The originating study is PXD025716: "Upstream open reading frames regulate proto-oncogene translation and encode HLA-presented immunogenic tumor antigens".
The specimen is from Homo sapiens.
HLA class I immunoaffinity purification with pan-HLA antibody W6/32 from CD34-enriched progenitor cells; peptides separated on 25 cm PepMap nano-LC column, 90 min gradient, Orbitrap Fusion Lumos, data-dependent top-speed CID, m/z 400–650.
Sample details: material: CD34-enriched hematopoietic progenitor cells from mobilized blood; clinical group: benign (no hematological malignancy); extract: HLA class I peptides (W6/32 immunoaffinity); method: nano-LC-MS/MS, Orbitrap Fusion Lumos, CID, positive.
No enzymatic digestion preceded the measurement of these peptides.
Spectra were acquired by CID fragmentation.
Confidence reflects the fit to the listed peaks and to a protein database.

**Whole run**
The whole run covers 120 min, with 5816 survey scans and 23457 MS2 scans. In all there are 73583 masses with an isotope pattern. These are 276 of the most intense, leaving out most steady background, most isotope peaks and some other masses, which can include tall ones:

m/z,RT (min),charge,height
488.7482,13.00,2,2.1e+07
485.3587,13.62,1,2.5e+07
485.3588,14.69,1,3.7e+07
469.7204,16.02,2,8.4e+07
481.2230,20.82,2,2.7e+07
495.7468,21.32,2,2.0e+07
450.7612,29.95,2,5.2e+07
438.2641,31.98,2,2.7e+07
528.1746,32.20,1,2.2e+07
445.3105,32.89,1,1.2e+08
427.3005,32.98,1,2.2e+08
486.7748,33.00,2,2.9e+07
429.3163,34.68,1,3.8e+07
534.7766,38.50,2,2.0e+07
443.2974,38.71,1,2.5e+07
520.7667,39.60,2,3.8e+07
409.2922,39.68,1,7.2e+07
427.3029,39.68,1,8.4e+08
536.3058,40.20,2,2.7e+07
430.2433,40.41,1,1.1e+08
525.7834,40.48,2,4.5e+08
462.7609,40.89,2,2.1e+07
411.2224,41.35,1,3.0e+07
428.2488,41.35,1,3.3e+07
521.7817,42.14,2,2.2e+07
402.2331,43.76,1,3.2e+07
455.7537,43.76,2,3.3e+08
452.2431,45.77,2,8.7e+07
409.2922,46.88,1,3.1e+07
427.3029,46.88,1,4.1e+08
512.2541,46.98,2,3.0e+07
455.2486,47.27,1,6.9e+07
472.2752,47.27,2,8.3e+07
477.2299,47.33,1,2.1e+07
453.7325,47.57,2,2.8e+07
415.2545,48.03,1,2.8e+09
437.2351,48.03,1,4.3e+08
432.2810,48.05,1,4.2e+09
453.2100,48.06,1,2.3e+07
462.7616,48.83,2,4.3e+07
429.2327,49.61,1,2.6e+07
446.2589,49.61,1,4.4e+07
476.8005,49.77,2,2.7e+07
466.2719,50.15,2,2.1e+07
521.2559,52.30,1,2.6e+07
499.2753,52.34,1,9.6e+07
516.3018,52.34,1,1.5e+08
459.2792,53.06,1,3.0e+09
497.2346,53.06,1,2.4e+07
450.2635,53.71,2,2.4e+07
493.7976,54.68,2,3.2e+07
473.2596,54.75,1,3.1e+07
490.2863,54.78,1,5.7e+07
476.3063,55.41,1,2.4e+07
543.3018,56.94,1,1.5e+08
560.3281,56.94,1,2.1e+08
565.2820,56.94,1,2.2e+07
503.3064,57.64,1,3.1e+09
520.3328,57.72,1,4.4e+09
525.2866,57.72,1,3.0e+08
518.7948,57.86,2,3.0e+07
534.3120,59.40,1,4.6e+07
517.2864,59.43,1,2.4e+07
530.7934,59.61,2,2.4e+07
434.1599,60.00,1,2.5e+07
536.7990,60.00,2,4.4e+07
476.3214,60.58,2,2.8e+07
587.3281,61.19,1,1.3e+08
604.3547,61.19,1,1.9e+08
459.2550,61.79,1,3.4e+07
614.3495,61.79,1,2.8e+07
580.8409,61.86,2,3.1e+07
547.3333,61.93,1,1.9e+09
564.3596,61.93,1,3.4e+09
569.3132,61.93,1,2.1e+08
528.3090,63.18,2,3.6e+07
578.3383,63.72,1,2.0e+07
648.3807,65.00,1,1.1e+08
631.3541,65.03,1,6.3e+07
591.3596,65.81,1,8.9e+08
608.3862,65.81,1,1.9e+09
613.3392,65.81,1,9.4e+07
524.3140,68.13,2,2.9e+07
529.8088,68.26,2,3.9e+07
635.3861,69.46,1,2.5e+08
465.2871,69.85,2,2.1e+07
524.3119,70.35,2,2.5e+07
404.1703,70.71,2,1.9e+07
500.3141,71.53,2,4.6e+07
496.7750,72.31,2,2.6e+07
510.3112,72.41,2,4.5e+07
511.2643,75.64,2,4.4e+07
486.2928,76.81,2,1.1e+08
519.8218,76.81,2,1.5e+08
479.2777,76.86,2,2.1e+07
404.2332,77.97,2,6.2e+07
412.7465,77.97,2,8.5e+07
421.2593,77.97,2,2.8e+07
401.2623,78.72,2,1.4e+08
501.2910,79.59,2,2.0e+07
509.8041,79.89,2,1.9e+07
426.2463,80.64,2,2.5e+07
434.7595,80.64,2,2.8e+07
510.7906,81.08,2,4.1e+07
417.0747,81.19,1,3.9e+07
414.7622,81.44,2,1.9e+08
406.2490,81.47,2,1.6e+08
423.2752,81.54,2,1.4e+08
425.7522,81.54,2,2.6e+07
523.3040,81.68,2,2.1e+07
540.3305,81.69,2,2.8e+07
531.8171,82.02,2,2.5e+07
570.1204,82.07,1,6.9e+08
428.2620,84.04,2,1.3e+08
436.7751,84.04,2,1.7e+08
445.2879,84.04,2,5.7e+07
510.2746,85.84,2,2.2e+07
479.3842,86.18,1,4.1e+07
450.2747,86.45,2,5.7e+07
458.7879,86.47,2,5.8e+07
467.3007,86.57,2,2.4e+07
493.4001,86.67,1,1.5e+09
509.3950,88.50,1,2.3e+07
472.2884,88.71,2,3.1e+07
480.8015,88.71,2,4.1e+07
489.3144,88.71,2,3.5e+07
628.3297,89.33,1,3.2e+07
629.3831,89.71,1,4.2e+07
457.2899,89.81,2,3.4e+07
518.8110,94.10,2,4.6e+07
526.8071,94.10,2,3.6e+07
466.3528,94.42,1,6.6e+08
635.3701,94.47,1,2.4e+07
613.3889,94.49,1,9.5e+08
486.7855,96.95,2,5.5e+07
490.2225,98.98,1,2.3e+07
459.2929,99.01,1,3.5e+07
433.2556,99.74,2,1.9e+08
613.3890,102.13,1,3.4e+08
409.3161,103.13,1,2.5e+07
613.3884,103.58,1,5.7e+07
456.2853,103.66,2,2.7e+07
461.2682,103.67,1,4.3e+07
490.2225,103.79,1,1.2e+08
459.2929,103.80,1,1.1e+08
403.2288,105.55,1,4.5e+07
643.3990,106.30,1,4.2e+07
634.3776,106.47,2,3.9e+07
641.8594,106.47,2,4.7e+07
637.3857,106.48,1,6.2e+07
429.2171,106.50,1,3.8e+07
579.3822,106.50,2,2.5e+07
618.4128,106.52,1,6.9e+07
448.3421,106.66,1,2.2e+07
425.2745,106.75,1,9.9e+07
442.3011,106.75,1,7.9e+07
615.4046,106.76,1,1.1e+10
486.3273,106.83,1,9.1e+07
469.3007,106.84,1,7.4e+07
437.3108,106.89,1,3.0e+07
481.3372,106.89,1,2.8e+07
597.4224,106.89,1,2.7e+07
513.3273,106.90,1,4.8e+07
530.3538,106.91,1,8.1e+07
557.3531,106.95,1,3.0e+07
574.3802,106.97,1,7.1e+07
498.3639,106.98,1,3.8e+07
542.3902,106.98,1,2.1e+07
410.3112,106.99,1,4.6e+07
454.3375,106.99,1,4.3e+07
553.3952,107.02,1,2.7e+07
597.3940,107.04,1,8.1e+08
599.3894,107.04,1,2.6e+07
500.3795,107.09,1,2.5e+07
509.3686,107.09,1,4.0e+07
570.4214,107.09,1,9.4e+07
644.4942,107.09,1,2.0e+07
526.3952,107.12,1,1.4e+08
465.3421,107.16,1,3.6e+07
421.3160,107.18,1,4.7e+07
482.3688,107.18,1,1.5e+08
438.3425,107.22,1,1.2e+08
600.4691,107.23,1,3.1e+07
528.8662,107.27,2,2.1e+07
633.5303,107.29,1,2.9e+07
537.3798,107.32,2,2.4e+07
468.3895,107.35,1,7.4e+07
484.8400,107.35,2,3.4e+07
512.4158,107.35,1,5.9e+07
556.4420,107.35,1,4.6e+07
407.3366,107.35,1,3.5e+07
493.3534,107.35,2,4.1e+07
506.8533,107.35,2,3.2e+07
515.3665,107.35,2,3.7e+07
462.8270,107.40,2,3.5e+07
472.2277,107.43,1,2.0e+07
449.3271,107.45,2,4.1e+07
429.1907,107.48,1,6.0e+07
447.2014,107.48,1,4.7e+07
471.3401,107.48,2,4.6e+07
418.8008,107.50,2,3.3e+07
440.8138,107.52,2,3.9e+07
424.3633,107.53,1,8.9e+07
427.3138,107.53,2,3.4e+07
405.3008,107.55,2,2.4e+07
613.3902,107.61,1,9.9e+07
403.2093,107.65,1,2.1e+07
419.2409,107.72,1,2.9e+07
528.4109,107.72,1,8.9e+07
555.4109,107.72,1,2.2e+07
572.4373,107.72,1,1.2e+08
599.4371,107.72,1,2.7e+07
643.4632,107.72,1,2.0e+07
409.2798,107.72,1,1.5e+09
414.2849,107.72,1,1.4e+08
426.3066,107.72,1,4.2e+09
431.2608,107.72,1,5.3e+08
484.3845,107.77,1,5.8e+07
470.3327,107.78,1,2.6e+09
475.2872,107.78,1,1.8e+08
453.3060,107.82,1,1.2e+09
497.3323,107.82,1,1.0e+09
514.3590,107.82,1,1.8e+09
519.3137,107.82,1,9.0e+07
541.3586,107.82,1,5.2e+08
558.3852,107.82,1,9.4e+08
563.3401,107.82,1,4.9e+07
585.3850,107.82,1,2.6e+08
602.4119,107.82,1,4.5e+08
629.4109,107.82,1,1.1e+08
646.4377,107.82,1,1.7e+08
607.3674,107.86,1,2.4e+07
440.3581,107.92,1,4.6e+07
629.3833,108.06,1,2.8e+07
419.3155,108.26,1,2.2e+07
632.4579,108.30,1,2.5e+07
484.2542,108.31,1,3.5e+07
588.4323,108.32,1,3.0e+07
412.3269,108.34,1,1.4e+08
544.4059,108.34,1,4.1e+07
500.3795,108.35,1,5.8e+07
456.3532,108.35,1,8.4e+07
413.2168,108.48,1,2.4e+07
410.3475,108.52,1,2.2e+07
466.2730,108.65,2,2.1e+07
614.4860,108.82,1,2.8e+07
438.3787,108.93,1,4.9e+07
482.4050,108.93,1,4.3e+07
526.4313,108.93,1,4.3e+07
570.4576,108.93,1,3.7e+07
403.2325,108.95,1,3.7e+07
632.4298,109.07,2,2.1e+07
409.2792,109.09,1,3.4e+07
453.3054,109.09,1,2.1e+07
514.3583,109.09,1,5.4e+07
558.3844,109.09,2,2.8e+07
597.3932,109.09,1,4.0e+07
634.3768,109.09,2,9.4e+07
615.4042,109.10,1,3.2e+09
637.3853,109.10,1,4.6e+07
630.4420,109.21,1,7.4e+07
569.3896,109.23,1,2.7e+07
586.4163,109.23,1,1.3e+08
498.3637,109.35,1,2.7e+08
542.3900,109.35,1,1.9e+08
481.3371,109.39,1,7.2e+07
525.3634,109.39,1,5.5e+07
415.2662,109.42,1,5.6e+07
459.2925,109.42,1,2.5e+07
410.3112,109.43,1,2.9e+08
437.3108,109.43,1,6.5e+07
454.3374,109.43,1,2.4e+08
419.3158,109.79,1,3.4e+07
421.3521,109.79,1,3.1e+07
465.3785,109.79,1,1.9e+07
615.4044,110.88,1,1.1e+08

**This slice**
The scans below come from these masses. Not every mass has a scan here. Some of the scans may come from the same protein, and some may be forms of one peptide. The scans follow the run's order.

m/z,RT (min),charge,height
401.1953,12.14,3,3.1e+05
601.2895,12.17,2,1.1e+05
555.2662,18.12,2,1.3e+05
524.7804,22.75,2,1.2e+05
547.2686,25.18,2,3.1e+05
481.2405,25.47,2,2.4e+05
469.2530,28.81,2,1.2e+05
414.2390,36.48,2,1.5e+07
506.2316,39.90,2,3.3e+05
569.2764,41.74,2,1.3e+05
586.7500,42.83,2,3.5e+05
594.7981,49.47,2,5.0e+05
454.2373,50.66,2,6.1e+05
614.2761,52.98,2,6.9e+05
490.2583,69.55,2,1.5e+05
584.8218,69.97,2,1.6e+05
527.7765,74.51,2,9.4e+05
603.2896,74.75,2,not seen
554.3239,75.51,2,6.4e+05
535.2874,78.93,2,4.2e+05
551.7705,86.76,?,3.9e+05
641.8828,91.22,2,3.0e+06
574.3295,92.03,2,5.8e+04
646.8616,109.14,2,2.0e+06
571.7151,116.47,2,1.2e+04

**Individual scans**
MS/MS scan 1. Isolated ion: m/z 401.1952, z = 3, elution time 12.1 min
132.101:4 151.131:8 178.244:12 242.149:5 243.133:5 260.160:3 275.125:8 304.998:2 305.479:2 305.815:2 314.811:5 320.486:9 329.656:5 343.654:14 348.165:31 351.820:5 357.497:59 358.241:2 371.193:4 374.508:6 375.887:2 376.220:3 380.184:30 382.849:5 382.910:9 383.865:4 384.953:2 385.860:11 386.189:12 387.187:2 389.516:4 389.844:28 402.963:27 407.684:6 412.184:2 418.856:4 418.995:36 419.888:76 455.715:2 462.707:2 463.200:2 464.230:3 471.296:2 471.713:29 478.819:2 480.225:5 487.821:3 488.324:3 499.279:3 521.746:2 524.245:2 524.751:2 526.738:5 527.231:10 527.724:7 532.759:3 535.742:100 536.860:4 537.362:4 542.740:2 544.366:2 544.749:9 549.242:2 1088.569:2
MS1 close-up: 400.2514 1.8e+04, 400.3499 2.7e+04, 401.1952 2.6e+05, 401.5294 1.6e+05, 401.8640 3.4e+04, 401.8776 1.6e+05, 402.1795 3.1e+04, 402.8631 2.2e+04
Interpretation: HHHHHQQQL (confident, 99%)
Protein: Poly [ADP-ribose] polymerase tankyrase-1 (TNKS, O95271)
Peaks accounted for:
132.101,y1
242.149,y2-H2O
243.133,y2-NH3
260.160,y2
275.125,b2
343.654,b5²⁺
371.193,y3-NH3
387.187,y6-NH3²⁺
407.684,b6²⁺
412.184,b3
455.715,y7-NH3²⁺
462.707,b7-H2O²⁺
463.200,b7-NH3²⁺
464.230,y7²⁺
471.713,b7²⁺
524.245,y8-NH3²⁺
524.751,y8-NH3²⁺ M+1
526.738,b8-H2O²⁺
527.231,b8-NH3²⁺
532.759,y8²⁺
535.742,b8²⁺
549.242,b4

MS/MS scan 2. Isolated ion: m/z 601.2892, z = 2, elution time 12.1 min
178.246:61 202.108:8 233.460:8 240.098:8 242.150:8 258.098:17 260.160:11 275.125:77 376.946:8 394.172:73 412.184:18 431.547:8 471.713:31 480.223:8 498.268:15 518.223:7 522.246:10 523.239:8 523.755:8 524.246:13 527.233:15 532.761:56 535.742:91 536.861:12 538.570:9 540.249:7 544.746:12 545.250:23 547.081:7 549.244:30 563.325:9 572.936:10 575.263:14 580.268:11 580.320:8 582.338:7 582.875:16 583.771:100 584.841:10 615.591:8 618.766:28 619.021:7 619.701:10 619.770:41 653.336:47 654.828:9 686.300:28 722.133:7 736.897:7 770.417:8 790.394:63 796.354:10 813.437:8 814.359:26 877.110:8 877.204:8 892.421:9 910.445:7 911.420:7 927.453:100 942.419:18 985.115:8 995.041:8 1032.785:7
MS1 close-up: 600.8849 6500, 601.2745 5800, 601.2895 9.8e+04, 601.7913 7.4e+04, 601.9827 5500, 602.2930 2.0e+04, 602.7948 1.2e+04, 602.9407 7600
The same neutral mass as scan 1, at another charge and at about the same time. The peaks in common include scan 1's b2, b3, b4, b7²⁺, b8²⁺, y2 and y8²⁺.
Interpretation: HHHHHQQQL (confident, 99%)
Protein: Poly [ADP-ribose] polymerase tankyrase-1 (TNKS, O95271)
Peaks accounted for:
242.150,y2-H2O
260.160,y2
275.125,b2
394.172,b3-H2O
412.184,b3
471.713,b7²⁺
498.268,y4-H2O
524.246,y8-NH3²⁺
527.233,b8-NH3²⁺
532.761,y8²⁺
535.742,b8²⁺
549.244,b4
653.336,y5
686.300,b5
790.394,y6
796.354,b6-H2O
814.359,b6
927.453,y7
942.419,b7

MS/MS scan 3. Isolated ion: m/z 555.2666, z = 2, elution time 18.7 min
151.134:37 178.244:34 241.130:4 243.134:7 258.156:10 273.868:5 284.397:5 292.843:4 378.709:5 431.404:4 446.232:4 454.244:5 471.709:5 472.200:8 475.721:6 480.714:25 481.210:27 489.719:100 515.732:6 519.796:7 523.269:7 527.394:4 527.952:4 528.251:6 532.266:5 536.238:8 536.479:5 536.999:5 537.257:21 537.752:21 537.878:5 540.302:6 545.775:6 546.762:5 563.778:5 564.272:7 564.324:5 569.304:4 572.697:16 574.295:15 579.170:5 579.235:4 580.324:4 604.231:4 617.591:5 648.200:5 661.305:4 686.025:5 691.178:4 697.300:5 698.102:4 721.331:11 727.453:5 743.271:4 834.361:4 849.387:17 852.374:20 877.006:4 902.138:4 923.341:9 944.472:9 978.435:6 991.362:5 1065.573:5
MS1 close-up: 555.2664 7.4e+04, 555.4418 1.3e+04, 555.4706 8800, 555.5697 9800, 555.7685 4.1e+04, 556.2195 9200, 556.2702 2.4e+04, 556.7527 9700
Interpretation: TRTSQM(ox)QEL (confident, 99%)
Protein: U4/U6 small nuclear ribonucleoprotein Prp4 (PRPF4, O43172)
Peaks accounted for:
241.130,b2-NH3
243.134,y2-H2O
258.156,b2
446.232,b4
480.714,b8-H2O²⁺
481.210,b8-NH3²⁺
489.719,b8²⁺
523.269,precursor-CH4SO²⁺
536.238,y4
574.295,b5
721.331,b6
834.361,y7-H2O
849.387,b7
852.374,y7
944.472,y8-CH4SO
978.435,b8

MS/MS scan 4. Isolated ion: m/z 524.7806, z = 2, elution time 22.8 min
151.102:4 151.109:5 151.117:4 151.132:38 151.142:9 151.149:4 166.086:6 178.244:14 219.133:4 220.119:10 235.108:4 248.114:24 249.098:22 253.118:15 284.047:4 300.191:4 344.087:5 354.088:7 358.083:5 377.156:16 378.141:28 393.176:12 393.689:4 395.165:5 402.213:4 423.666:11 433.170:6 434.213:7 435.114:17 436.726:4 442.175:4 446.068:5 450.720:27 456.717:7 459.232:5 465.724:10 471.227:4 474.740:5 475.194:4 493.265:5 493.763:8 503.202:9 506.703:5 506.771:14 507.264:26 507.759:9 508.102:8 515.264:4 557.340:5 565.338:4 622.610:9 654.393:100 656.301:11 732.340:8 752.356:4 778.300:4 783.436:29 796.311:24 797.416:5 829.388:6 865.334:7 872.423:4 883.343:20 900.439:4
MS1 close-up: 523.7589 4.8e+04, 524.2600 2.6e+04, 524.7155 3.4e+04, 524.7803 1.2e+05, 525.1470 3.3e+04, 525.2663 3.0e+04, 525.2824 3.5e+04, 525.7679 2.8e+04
Interpretation: QHEPRTPAL (confident, 99%)
Protein: BBSome complex member BBS1 (BBS1, Q8NFJ9)
Peaks accounted for:
248.114,b2-H2O
249.098,b2-NH3
300.191,y3
377.156,b3-H2O
378.141,b3-NH3
395.165,b3
450.720,b8-NH3²⁺
459.232,b8²⁺
475.194,b4-NH3
557.340,y5
654.393,y6
732.340,b6-NH3
783.436,y7
829.388,b7-NH3
900.439,b8-NH3

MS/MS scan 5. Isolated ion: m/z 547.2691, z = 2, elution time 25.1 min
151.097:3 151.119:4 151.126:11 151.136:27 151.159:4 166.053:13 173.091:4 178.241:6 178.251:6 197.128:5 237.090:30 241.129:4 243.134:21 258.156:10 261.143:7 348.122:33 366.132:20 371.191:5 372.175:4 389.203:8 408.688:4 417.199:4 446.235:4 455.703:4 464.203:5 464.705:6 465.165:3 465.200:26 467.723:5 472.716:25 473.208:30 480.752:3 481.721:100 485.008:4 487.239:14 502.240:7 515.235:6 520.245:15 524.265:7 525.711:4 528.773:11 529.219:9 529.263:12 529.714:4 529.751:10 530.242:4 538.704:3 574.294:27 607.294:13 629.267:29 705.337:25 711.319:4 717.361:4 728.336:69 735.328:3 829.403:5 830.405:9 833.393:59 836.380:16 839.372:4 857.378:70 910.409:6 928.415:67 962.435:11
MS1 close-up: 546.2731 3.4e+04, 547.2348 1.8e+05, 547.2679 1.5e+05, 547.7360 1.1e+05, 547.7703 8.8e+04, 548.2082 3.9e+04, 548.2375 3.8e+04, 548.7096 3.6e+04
Against scan 3, this peptide measures about 16.00 Da lighter. The peaks in common include scan 3's b2, b4 and b5. Moved by the same mass, divided by the ion's charge: that scan's b6 to 705.337, b7 to 833.393, b8 to 962.435, b8²⁺ to 481.721, y4 to 520.245.
Interpretation: TRTSQMQEL (confident, 99%)
Protein: U4/U6 small nuclear ribonucleoprotein Prp4 (PRPF4, O43172)
Peaks accounted for:
241.129,b2-NH3
243.134,y2-H2O
258.156,b2
261.143,y2
371.191,y3-H2O
372.175,y3-NH3
389.203,y3
408.688,b7-NH3²⁺
417.199,b7²⁺
446.235,b4
472.716,b8-H2O²⁺
473.208,b8-NH3²⁺
481.721,b8²⁺
520.245,y4
574.294,b5
705.337,b6
735.328,y6
833.393,b7
836.380,y7
962.435,b8
Apparently also in the isolation window: FHNTEVEAM(ox), 2+, precursor 547.24. Ions: y1 166.053, y2 237.090, y3 366.132, y4 465.200, b5 629.267, b6 728.336, b7 857.378, b8 928.415

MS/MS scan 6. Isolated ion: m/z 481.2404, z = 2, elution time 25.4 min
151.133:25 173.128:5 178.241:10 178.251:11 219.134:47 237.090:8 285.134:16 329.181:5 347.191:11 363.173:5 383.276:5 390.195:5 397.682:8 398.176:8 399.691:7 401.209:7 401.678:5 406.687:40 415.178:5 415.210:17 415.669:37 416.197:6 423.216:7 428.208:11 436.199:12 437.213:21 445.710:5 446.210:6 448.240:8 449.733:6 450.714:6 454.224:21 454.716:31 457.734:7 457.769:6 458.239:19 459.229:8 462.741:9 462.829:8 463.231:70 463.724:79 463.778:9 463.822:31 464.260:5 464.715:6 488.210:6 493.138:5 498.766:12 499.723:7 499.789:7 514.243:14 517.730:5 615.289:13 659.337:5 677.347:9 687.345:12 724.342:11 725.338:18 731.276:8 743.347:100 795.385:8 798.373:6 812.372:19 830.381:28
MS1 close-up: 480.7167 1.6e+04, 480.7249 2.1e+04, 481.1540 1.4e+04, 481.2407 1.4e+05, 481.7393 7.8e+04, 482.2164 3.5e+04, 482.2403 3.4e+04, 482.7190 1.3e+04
Interpretation: FHTQTQSL (confident, 99%)
Protein: RNA/RNP complex-1-interacting phosphatase (DUSP11, O75319)
Peaks accounted for:
219.134,y2
285.134,b2
329.181,y3-H2O
347.191,y3
363.173,b6-H2O²⁺
406.687,b7-H2O²⁺
448.240,y4
514.243,b4
615.289,b5
659.337,y6-H2O
677.347,y6
725.338,b6-H2O
743.347,b6
812.372,b7-H2O
830.381,b7

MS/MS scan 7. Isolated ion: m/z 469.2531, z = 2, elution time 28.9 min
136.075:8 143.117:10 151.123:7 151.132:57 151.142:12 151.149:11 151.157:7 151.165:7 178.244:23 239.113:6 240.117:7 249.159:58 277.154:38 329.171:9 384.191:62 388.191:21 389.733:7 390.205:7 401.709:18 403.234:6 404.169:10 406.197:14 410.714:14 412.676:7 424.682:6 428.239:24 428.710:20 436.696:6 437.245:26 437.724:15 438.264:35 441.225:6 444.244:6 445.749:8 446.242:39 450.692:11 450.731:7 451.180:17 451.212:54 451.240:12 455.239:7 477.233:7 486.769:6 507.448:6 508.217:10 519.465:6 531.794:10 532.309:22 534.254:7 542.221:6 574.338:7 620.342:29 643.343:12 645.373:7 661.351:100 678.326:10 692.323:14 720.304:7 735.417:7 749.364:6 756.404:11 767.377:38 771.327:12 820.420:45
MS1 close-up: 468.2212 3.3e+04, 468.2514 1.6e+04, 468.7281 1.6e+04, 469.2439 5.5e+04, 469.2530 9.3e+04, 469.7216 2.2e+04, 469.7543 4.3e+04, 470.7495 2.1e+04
Interpretation: YLEAGGTKV (confident, 99%)
Protein: Exosome complex component MTR3 (EXOSC6, Q5RKV6)
Peaks accounted for:
136.075,imm Y
249.159,a2
277.154,b2
388.191,b3-H2O
401.709,b8-H2O²⁺
406.197,b3
410.714,b8²⁺
444.244,y5-NH3
477.233,b4
532.309,y6
534.254,b5
643.343,y7-H2O
661.351,y7
692.323,b7
820.420,b8

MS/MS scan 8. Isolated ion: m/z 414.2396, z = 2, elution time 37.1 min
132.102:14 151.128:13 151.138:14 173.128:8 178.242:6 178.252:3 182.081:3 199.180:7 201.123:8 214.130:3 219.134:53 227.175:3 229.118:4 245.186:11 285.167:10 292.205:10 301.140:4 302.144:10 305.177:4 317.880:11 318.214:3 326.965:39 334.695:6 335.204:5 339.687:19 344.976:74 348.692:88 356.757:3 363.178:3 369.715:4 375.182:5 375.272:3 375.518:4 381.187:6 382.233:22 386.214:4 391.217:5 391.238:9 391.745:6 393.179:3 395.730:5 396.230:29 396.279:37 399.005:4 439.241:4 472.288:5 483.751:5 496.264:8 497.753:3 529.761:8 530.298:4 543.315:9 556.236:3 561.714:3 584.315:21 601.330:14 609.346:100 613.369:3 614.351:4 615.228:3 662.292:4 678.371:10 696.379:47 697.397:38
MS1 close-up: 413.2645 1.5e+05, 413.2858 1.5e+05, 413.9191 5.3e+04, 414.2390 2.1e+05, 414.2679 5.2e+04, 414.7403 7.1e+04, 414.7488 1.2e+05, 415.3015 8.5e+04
Interpretation: GRAPGGLSL (confident, 99%)
Protein: Transcription factor JunB (JUNB, P17275)
Peaks accounted for:
132.102,y1
201.123,y2-H2O
214.130,b2
219.134,y2
285.167,b3
305.177,b7²⁺
339.687,b8-H2O²⁺
348.692,b8²⁺
439.241,b5
496.264,b6
543.315,y6
609.346,b7
614.351,y7
678.371,b8-H2O
696.379,b8

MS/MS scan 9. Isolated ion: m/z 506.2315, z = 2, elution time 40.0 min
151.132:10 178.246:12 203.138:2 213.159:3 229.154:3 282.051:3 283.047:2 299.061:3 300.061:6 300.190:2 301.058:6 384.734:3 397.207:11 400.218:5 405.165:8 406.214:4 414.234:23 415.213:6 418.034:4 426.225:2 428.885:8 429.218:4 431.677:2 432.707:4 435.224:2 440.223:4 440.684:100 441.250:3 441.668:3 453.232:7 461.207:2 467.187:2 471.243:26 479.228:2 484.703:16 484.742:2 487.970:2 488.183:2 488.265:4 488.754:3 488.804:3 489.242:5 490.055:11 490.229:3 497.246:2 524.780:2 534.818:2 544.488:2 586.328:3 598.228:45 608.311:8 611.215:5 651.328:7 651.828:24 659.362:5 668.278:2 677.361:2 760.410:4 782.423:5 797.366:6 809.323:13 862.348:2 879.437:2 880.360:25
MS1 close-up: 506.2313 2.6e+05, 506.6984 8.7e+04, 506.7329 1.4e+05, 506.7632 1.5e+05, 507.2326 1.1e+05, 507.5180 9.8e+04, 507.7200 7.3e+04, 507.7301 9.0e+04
Interpretation: HVDDMPNAL (confident, 98%)
Protein: Hemoglobin subunit alpha (HBA1, P69905) (or a close relative)
Peaks accounted for:
203.138,y2
397.207,y4-NH3
405.165,b7²⁺
414.234,y4
431.677,b8-H2O²⁺
440.684,b8²⁺
467.187,b4
598.228,b5
809.323,b7
862.348,b8-H2O
880.360,b8

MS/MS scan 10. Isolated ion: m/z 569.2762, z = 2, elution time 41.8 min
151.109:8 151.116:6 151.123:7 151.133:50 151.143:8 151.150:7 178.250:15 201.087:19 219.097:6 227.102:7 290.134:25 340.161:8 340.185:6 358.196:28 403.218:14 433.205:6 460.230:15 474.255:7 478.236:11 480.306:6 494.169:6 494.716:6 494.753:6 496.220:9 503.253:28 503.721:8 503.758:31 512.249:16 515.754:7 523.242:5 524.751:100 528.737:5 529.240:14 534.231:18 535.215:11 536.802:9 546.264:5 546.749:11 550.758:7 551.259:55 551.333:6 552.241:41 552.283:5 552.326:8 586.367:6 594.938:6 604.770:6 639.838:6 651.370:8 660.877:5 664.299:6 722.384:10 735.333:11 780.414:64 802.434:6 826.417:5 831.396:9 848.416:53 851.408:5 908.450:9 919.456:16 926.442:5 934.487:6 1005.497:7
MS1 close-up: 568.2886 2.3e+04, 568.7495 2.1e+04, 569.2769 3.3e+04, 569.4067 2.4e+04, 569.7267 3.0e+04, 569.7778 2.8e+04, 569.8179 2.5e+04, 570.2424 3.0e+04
Interpretation: M(ox)LSNTTAIAEA (probable, 90%)
Protein: Tubulin alpha-1B chain (TUBA1B, P68363) (or a close relative)
Peaks accounted for:
201.087,y2-H2O
219.097,y2
290.134,y3
403.218,y4
474.255,y5
664.299,b6
735.333,b7
831.396,b8-NH3
848.416,b8
919.456,b9

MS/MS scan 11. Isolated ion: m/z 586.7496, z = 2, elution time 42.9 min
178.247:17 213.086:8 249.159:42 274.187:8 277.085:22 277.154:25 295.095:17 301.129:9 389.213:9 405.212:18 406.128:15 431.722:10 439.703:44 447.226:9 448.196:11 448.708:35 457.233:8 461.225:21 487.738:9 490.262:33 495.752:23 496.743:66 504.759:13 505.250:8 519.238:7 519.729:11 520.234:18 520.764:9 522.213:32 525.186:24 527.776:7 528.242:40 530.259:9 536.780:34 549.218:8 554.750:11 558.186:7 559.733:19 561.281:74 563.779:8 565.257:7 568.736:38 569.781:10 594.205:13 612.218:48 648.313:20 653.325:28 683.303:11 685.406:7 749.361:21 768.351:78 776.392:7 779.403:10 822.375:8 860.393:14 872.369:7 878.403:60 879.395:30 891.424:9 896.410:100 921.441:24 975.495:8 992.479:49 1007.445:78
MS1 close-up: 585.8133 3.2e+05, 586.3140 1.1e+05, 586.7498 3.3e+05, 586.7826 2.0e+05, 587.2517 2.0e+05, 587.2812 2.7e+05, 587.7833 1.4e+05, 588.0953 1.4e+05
Interpretation: YHFISTEEM(ox) (confident, 99%)
Protein: 55 kDa erythrocyte membrane protein (MPP1, Q00013)
Peaks accounted for:
277.085,y2-H2O
295.095,y2
301.129,b2
406.128,y3-H2O
439.703,b7²⁺
448.196,b3
525.186,y4
554.750,precursor-CH4SO²⁺
561.281,b4
594.205,y5-H2O
612.218,y5
648.313,b5
749.361,b6
860.393,b7-H2O
872.369,y7
878.403,b7
1007.445,b8
Apparently also in the isolation window: NPADSISHVAY, 2+, precursor 587.28. Ions: y7 776.392, b8 822.375, y8 891.424, b9 921.441, b10 992.479

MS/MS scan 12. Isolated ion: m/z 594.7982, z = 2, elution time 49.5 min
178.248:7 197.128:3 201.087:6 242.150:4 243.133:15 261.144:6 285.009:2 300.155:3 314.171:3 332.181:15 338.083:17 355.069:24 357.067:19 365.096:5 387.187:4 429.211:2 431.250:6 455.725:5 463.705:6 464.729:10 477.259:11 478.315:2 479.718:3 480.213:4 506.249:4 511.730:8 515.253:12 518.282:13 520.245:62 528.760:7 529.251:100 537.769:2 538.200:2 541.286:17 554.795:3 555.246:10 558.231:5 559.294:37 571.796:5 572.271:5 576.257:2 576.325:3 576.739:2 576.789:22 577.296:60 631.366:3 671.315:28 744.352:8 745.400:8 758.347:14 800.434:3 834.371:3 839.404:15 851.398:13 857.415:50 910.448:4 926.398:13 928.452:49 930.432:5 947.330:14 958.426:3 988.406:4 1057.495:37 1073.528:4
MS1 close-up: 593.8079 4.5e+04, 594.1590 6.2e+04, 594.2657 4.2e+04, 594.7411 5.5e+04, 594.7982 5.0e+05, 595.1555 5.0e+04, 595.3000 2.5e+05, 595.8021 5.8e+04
Interpretation: YHEQLSVAEI (confident, 99%)
Protein: Tubulin alpha-1B chain (TUBA1B, P68363) (or a close relative)
Peaks accounted for:
201.087,int. AE
242.150,int. QL
243.133,y2-H2O
261.144,y2
300.155,int. VAE
314.171,y3-H2O
332.181,y3
387.187,int. SVAE
429.211,b7²⁺
431.250,y4
455.725,b8-H2O²⁺
464.729,b8²⁺
518.282,y5
520.245,b9-H2O²⁺
529.251,b9²⁺
558.231,b4
631.366,y6
671.315,b5
758.347,b6
839.404,b7-H2O
857.415,b7
910.448,b8-H2O
928.452,b8
1057.495,b9

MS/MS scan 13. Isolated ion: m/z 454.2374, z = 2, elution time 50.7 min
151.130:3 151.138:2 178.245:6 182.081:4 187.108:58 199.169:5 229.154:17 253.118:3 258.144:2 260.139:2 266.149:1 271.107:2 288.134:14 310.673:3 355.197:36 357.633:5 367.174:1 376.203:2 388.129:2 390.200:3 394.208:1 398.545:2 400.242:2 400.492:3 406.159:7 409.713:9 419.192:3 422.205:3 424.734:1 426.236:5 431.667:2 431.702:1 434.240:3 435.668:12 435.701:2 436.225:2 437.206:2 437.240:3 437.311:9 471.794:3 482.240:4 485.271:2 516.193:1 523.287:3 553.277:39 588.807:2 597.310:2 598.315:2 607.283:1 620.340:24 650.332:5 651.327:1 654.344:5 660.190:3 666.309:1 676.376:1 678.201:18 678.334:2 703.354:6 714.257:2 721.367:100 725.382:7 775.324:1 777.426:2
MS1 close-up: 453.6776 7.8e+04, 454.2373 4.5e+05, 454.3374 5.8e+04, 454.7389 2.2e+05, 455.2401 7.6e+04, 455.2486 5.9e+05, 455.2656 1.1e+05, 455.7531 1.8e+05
Interpretation: WTPPAPAPA (confident, 99%)
Protein: Reticulon-4 (RTN4, Q9NQC3)
Peaks accounted for:
187.108,y2
258.144,y3
260.139,a2
266.149,int. PPA
288.134,b2
355.197,y4
367.174,b3-H2O
426.236,y5
434.240,int. PPAPA
482.240,b4
523.287,y6
553.277,b5
620.340,y7
650.332,b6
703.354,b7-H2O
721.367,b7

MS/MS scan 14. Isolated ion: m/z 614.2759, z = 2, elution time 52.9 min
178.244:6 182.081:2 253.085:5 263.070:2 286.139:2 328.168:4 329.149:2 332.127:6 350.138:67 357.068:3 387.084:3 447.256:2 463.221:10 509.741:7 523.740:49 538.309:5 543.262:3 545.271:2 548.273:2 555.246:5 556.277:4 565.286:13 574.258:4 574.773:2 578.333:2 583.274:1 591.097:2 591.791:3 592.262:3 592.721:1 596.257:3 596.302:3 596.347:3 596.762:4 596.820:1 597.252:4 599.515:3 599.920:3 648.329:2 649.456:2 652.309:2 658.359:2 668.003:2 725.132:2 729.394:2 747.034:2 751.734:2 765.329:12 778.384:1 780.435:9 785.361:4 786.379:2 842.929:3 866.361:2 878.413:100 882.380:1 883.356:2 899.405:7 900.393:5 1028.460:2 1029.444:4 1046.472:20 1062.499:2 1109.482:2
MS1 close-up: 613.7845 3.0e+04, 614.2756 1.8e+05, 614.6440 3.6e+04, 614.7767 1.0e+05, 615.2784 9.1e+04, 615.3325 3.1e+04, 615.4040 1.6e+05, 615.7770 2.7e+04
Interpretation: MPVNTNQNFY (probable, 90%)
Protein: SCY1-like protein 2 (SCYL2, Q6P3W7)
Peaks accounted for:
182.081,y1
328.168,b3
329.149,y2
543.262,b5
785.361,b7
882.380,b8-NH3
883.356,y7-NH3
899.405,b8
900.393,y7
1028.460,b9-H2O
1029.444,b9-NH3
1046.472,b9

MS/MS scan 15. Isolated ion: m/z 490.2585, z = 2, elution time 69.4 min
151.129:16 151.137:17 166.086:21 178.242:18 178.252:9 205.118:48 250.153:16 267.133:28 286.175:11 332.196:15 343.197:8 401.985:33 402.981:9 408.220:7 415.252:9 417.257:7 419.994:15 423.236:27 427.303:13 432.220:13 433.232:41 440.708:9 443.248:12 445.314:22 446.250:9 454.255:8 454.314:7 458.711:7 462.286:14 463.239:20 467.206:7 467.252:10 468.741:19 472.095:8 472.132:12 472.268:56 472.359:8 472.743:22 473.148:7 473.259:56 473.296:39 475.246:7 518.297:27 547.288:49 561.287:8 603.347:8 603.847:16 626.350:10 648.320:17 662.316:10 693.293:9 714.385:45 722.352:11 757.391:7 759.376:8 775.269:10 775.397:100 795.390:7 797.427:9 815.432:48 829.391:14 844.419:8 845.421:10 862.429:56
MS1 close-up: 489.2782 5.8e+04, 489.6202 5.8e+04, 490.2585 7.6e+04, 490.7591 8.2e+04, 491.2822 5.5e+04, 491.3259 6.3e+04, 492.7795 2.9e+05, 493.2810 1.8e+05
Interpretation: ALFSQDISV (likely, 65%); ALFSGDALSV (unlikely, 30%)
Another sequence also explains some of the peaks.
Protein: Zinc finger protein 827 (ZNF827, Q17R98), if the peptide is right
Peaks accounted for under the best match:
205.118,y2
332.196,b3
433.232,y4
547.288,b5
561.287,y5
648.320,y6
662.316,b6
757.391,b7-H2O
775.397,b7
795.390,y7
844.419,b8-H2O
862.429,b8

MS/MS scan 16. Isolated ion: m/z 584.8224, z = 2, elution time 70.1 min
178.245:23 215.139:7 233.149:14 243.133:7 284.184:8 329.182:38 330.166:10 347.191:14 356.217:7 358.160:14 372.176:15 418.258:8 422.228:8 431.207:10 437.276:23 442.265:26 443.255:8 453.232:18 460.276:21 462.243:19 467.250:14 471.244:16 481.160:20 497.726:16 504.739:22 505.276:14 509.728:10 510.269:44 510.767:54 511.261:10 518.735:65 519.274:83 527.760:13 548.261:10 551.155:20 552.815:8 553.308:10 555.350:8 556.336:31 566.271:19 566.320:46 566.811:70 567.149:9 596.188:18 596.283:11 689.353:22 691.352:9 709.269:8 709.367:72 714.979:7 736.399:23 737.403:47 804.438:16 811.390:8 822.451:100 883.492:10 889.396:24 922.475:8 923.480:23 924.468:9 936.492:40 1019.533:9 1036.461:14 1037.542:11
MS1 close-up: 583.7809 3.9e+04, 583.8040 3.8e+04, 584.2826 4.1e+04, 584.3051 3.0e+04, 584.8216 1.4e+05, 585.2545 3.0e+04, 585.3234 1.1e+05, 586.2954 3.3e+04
Interpretation: ERFYILNTL (confident, 99%)
Protein: Cytosolic purine 5'-nucleotidase (NT5C2, P49902)
Peaks accounted for:
215.139,y2-H2O
233.149,y2
329.182,y3-H2O
330.166,y3-NH3
347.191,y3
442.265,y4-H2O
443.255,y4-NH3
460.276,y4
510.269,b8-H2O²⁺
510.767,b8-H2O²⁺ M+1
519.274,b8²⁺
555.350,y5-H2O
556.336,y5-NH3
596.283,b4
691.352,b5-H2O
709.367,b5
804.438,b6-H2O
822.451,b6
883.492,y7
936.492,b7
1019.533,b8-H2O
1037.542,b8

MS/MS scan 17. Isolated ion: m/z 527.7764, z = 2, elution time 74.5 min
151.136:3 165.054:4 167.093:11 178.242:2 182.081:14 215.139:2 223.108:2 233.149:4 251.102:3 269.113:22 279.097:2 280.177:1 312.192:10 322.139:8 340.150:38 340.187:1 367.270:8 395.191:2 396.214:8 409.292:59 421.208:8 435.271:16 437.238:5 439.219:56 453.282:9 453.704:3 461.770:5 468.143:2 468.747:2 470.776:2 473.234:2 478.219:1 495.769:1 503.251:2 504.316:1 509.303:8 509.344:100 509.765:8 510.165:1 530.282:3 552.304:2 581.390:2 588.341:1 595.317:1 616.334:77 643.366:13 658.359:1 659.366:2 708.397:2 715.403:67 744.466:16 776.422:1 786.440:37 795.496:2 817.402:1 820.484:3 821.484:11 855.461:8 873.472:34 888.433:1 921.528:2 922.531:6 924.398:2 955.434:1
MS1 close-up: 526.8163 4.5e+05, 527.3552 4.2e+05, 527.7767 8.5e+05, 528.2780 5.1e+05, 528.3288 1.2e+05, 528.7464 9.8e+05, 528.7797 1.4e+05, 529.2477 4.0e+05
Interpretation: YPELLVASY (confident, 99%)
Protein: Cytoplasmic dynein 1 intermediate chain 2 (DYNC1I2, Q13409)
Peaks accounted for:
182.081,y1
251.102,y2-H2O
269.113,y2
322.139,y3-H2O
340.150,y3
340.187,int. PEL
421.208,y4-H2O
439.219,y4
503.251,b4
552.304,y5
588.341,a5
616.334,b5
715.403,b6
776.422,y7-H2O
786.440,b7
855.461,b8-H2O
873.472,b8

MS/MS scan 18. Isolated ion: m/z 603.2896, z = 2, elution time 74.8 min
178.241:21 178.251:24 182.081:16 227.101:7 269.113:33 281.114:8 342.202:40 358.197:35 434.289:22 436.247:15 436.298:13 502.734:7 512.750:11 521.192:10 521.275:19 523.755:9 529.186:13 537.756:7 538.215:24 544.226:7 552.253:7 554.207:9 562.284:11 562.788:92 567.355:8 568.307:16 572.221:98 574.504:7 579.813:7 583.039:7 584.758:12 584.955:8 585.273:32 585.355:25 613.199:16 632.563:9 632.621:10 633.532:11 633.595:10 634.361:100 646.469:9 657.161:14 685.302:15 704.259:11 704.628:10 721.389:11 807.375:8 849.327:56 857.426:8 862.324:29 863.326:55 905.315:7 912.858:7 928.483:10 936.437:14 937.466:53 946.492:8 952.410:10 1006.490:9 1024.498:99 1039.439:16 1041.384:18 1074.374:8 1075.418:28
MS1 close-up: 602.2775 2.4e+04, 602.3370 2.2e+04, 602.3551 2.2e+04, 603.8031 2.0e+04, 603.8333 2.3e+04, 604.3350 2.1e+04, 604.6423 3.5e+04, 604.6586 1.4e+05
Interpretation: YPFIISSESY (confident, 99%)
Protein: DNA-dependent protein kinase catalytic subunit (PRKDC, P78527)
Peaks accounted for:
182.081,y1
269.113,y2
521.275,b4
554.207,y5-H2O
572.221,y5
634.361,b5
685.302,y6
721.389,b6
937.466,b8
1006.490,b9-H2O
1024.498,b9

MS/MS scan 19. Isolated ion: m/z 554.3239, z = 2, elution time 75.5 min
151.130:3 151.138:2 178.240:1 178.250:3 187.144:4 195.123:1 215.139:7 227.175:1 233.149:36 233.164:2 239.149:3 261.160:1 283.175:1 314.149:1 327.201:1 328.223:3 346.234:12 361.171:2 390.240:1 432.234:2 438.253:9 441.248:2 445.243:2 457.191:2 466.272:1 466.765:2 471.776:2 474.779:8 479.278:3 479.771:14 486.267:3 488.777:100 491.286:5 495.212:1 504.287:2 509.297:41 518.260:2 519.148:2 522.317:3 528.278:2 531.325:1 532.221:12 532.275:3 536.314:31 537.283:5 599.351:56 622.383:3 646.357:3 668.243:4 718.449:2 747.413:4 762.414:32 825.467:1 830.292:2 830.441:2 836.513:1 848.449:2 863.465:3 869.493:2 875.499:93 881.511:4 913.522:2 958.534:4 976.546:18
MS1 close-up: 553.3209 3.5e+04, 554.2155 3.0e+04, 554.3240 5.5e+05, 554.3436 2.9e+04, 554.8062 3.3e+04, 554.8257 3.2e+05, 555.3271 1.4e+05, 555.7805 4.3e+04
Interpretation: DRTLIYITL (confident, 99%)
Protein: Actin-related protein 2/3 complex subunit 3 (ARPC3, O15145)
Peaks accounted for:
215.139,y2-H2O
227.175,int. LI
233.149,y2
328.223,y3-H2O
346.234,y3
390.240,int. LIY
438.253,b7²⁺
479.771,b8-H2O²⁺
486.267,b4
488.777,b8²⁺
491.286,y4-H2O
509.297,y4
599.351,b5
622.383,y5
762.414,b6
836.513,y7
875.499,b7
958.534,b8-H2O
976.546,b8

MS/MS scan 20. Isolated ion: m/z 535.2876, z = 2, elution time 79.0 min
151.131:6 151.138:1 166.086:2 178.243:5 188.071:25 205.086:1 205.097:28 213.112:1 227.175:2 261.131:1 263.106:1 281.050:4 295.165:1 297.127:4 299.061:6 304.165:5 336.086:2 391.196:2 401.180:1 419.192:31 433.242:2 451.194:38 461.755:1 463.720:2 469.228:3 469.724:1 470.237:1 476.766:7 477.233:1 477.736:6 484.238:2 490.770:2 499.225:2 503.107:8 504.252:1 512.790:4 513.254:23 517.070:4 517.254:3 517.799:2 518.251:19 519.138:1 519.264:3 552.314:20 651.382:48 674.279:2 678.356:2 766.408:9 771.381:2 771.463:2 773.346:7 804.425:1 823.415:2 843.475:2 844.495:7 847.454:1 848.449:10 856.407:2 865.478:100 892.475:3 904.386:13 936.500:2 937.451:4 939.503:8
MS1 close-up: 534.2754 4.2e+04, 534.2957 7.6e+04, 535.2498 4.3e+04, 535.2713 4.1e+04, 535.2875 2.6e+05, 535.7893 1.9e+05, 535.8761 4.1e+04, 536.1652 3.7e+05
Interpretation: LPNNIVDVW (confident, 99%)
Protein: Tyrosyl-DNA phosphodiesterase 2 (TDP2, O95551)
Peaks accounted for:
205.097,y1
304.165,y2
401.180,y3-H2O
419.192,y3
552.314,b5
651.382,b6
766.408,b7
848.449,b8-NH3
865.478,b8

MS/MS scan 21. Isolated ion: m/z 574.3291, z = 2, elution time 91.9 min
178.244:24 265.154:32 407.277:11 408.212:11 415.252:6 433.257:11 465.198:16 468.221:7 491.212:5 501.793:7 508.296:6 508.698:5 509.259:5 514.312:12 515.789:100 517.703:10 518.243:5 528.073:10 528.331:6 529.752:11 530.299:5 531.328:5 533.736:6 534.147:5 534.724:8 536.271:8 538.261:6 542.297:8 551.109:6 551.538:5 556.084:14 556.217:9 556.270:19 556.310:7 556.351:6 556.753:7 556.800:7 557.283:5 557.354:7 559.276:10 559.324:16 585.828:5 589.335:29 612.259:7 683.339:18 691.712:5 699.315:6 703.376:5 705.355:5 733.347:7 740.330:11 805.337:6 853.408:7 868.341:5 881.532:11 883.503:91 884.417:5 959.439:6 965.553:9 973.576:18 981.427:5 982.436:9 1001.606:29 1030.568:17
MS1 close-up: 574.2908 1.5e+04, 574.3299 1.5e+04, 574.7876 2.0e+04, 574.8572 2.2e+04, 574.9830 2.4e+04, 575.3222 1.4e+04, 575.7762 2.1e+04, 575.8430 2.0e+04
Interpretation: ILFANPNIFV (probable, 90%)
Protein: Eukaryotic translation initiation factor 3 subunit C-like protein (EIF3CL, B5ME19) (or a close relative)
Peaks accounted for:
265.154,y2
531.328,a5
542.297,b5-NH3
559.324,b5
589.335,y5
703.376,y6
883.503,b8
1030.568,b9

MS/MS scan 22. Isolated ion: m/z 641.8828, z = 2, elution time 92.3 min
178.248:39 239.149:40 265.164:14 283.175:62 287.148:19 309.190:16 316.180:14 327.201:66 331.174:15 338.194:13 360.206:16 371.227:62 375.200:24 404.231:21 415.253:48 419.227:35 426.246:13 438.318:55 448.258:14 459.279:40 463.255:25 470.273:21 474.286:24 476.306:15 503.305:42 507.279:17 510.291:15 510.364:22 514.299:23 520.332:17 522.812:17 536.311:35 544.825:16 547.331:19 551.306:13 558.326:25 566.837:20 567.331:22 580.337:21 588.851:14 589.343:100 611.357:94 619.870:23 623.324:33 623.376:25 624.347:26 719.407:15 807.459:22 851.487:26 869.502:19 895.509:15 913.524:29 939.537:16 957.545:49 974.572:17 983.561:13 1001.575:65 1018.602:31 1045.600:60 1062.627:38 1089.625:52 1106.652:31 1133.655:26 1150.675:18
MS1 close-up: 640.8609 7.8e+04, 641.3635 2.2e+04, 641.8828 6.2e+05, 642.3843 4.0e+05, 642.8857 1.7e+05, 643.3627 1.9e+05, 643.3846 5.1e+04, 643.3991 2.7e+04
Interpretation: unknown

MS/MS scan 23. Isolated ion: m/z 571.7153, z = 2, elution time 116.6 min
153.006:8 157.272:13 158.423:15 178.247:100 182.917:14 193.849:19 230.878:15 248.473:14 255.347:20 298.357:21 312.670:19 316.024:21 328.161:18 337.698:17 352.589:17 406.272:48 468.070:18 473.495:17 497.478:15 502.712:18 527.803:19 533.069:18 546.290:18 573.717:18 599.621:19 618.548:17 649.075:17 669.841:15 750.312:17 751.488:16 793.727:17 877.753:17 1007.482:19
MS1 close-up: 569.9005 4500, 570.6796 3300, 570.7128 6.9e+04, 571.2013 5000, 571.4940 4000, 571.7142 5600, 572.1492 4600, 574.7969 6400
Interpretation: unidentified

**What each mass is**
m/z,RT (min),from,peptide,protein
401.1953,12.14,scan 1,HHHHHQQQL,TNKS
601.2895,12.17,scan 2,HHHHHQQQL,TNKS
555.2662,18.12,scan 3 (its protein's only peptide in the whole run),TRTSQM(ox)QEL,PRPF4 (rests on one peptide)
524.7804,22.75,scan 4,QHEPRTPAL,BBS1
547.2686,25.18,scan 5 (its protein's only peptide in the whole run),TRTSQMQEL,PRPF4 (rests on one peptide)
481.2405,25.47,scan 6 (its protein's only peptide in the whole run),FHTQTQSL,DUSP11 (rests on one peptide)
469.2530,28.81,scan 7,YLEAGGTKV,EXOSC6
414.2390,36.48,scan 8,GRAPGGLSL,JUNB
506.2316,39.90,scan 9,HVDDMPNAL,HBA1 (or a close relative)
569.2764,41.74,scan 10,M(ox)LSNTTAIAEA,TUBA1B (or a close relative)
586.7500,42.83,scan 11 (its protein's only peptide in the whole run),YHFISTEEM(ox),MPP1 (rests on one peptide)
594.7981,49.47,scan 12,YHEQLSVAEI,TUBA1B (or a close relative)
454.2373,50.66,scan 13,WTPPAPAPA,RTN4
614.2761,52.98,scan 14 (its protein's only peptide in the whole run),MPVNTNQNFY,SCYL2 (rests on one peptide)
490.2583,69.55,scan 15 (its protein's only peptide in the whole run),ALFSQDISV (uncertain),"ZNF827, if the peptide is right (rests on one peptide)"
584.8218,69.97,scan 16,ERFYILNTL,NT5C2
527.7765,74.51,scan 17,YPELLVASY,DYNC1I2
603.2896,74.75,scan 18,YPFIISSESY,PRKDC
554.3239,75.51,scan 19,DRTLIYITL,ARPC3
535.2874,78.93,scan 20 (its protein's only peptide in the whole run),LPNNIVDVW,TDP2 (rests on one peptide)
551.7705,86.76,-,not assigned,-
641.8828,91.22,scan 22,"probably a PEG-type polymer or detergent, one of a series 44.026 Da apart in neutral mass",-
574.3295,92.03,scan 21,ILFANPNIFV,EIF3CL (or a close relative)
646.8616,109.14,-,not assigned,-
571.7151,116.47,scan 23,not assigned,-

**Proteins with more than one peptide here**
- Scans 10 and 12: 2 peptides of Tubulin alpha-1B chain (TUBA1B, P68363). These scans cover residues 282-291 and 377-387 of its 451 residues. Each could also come from a close relative.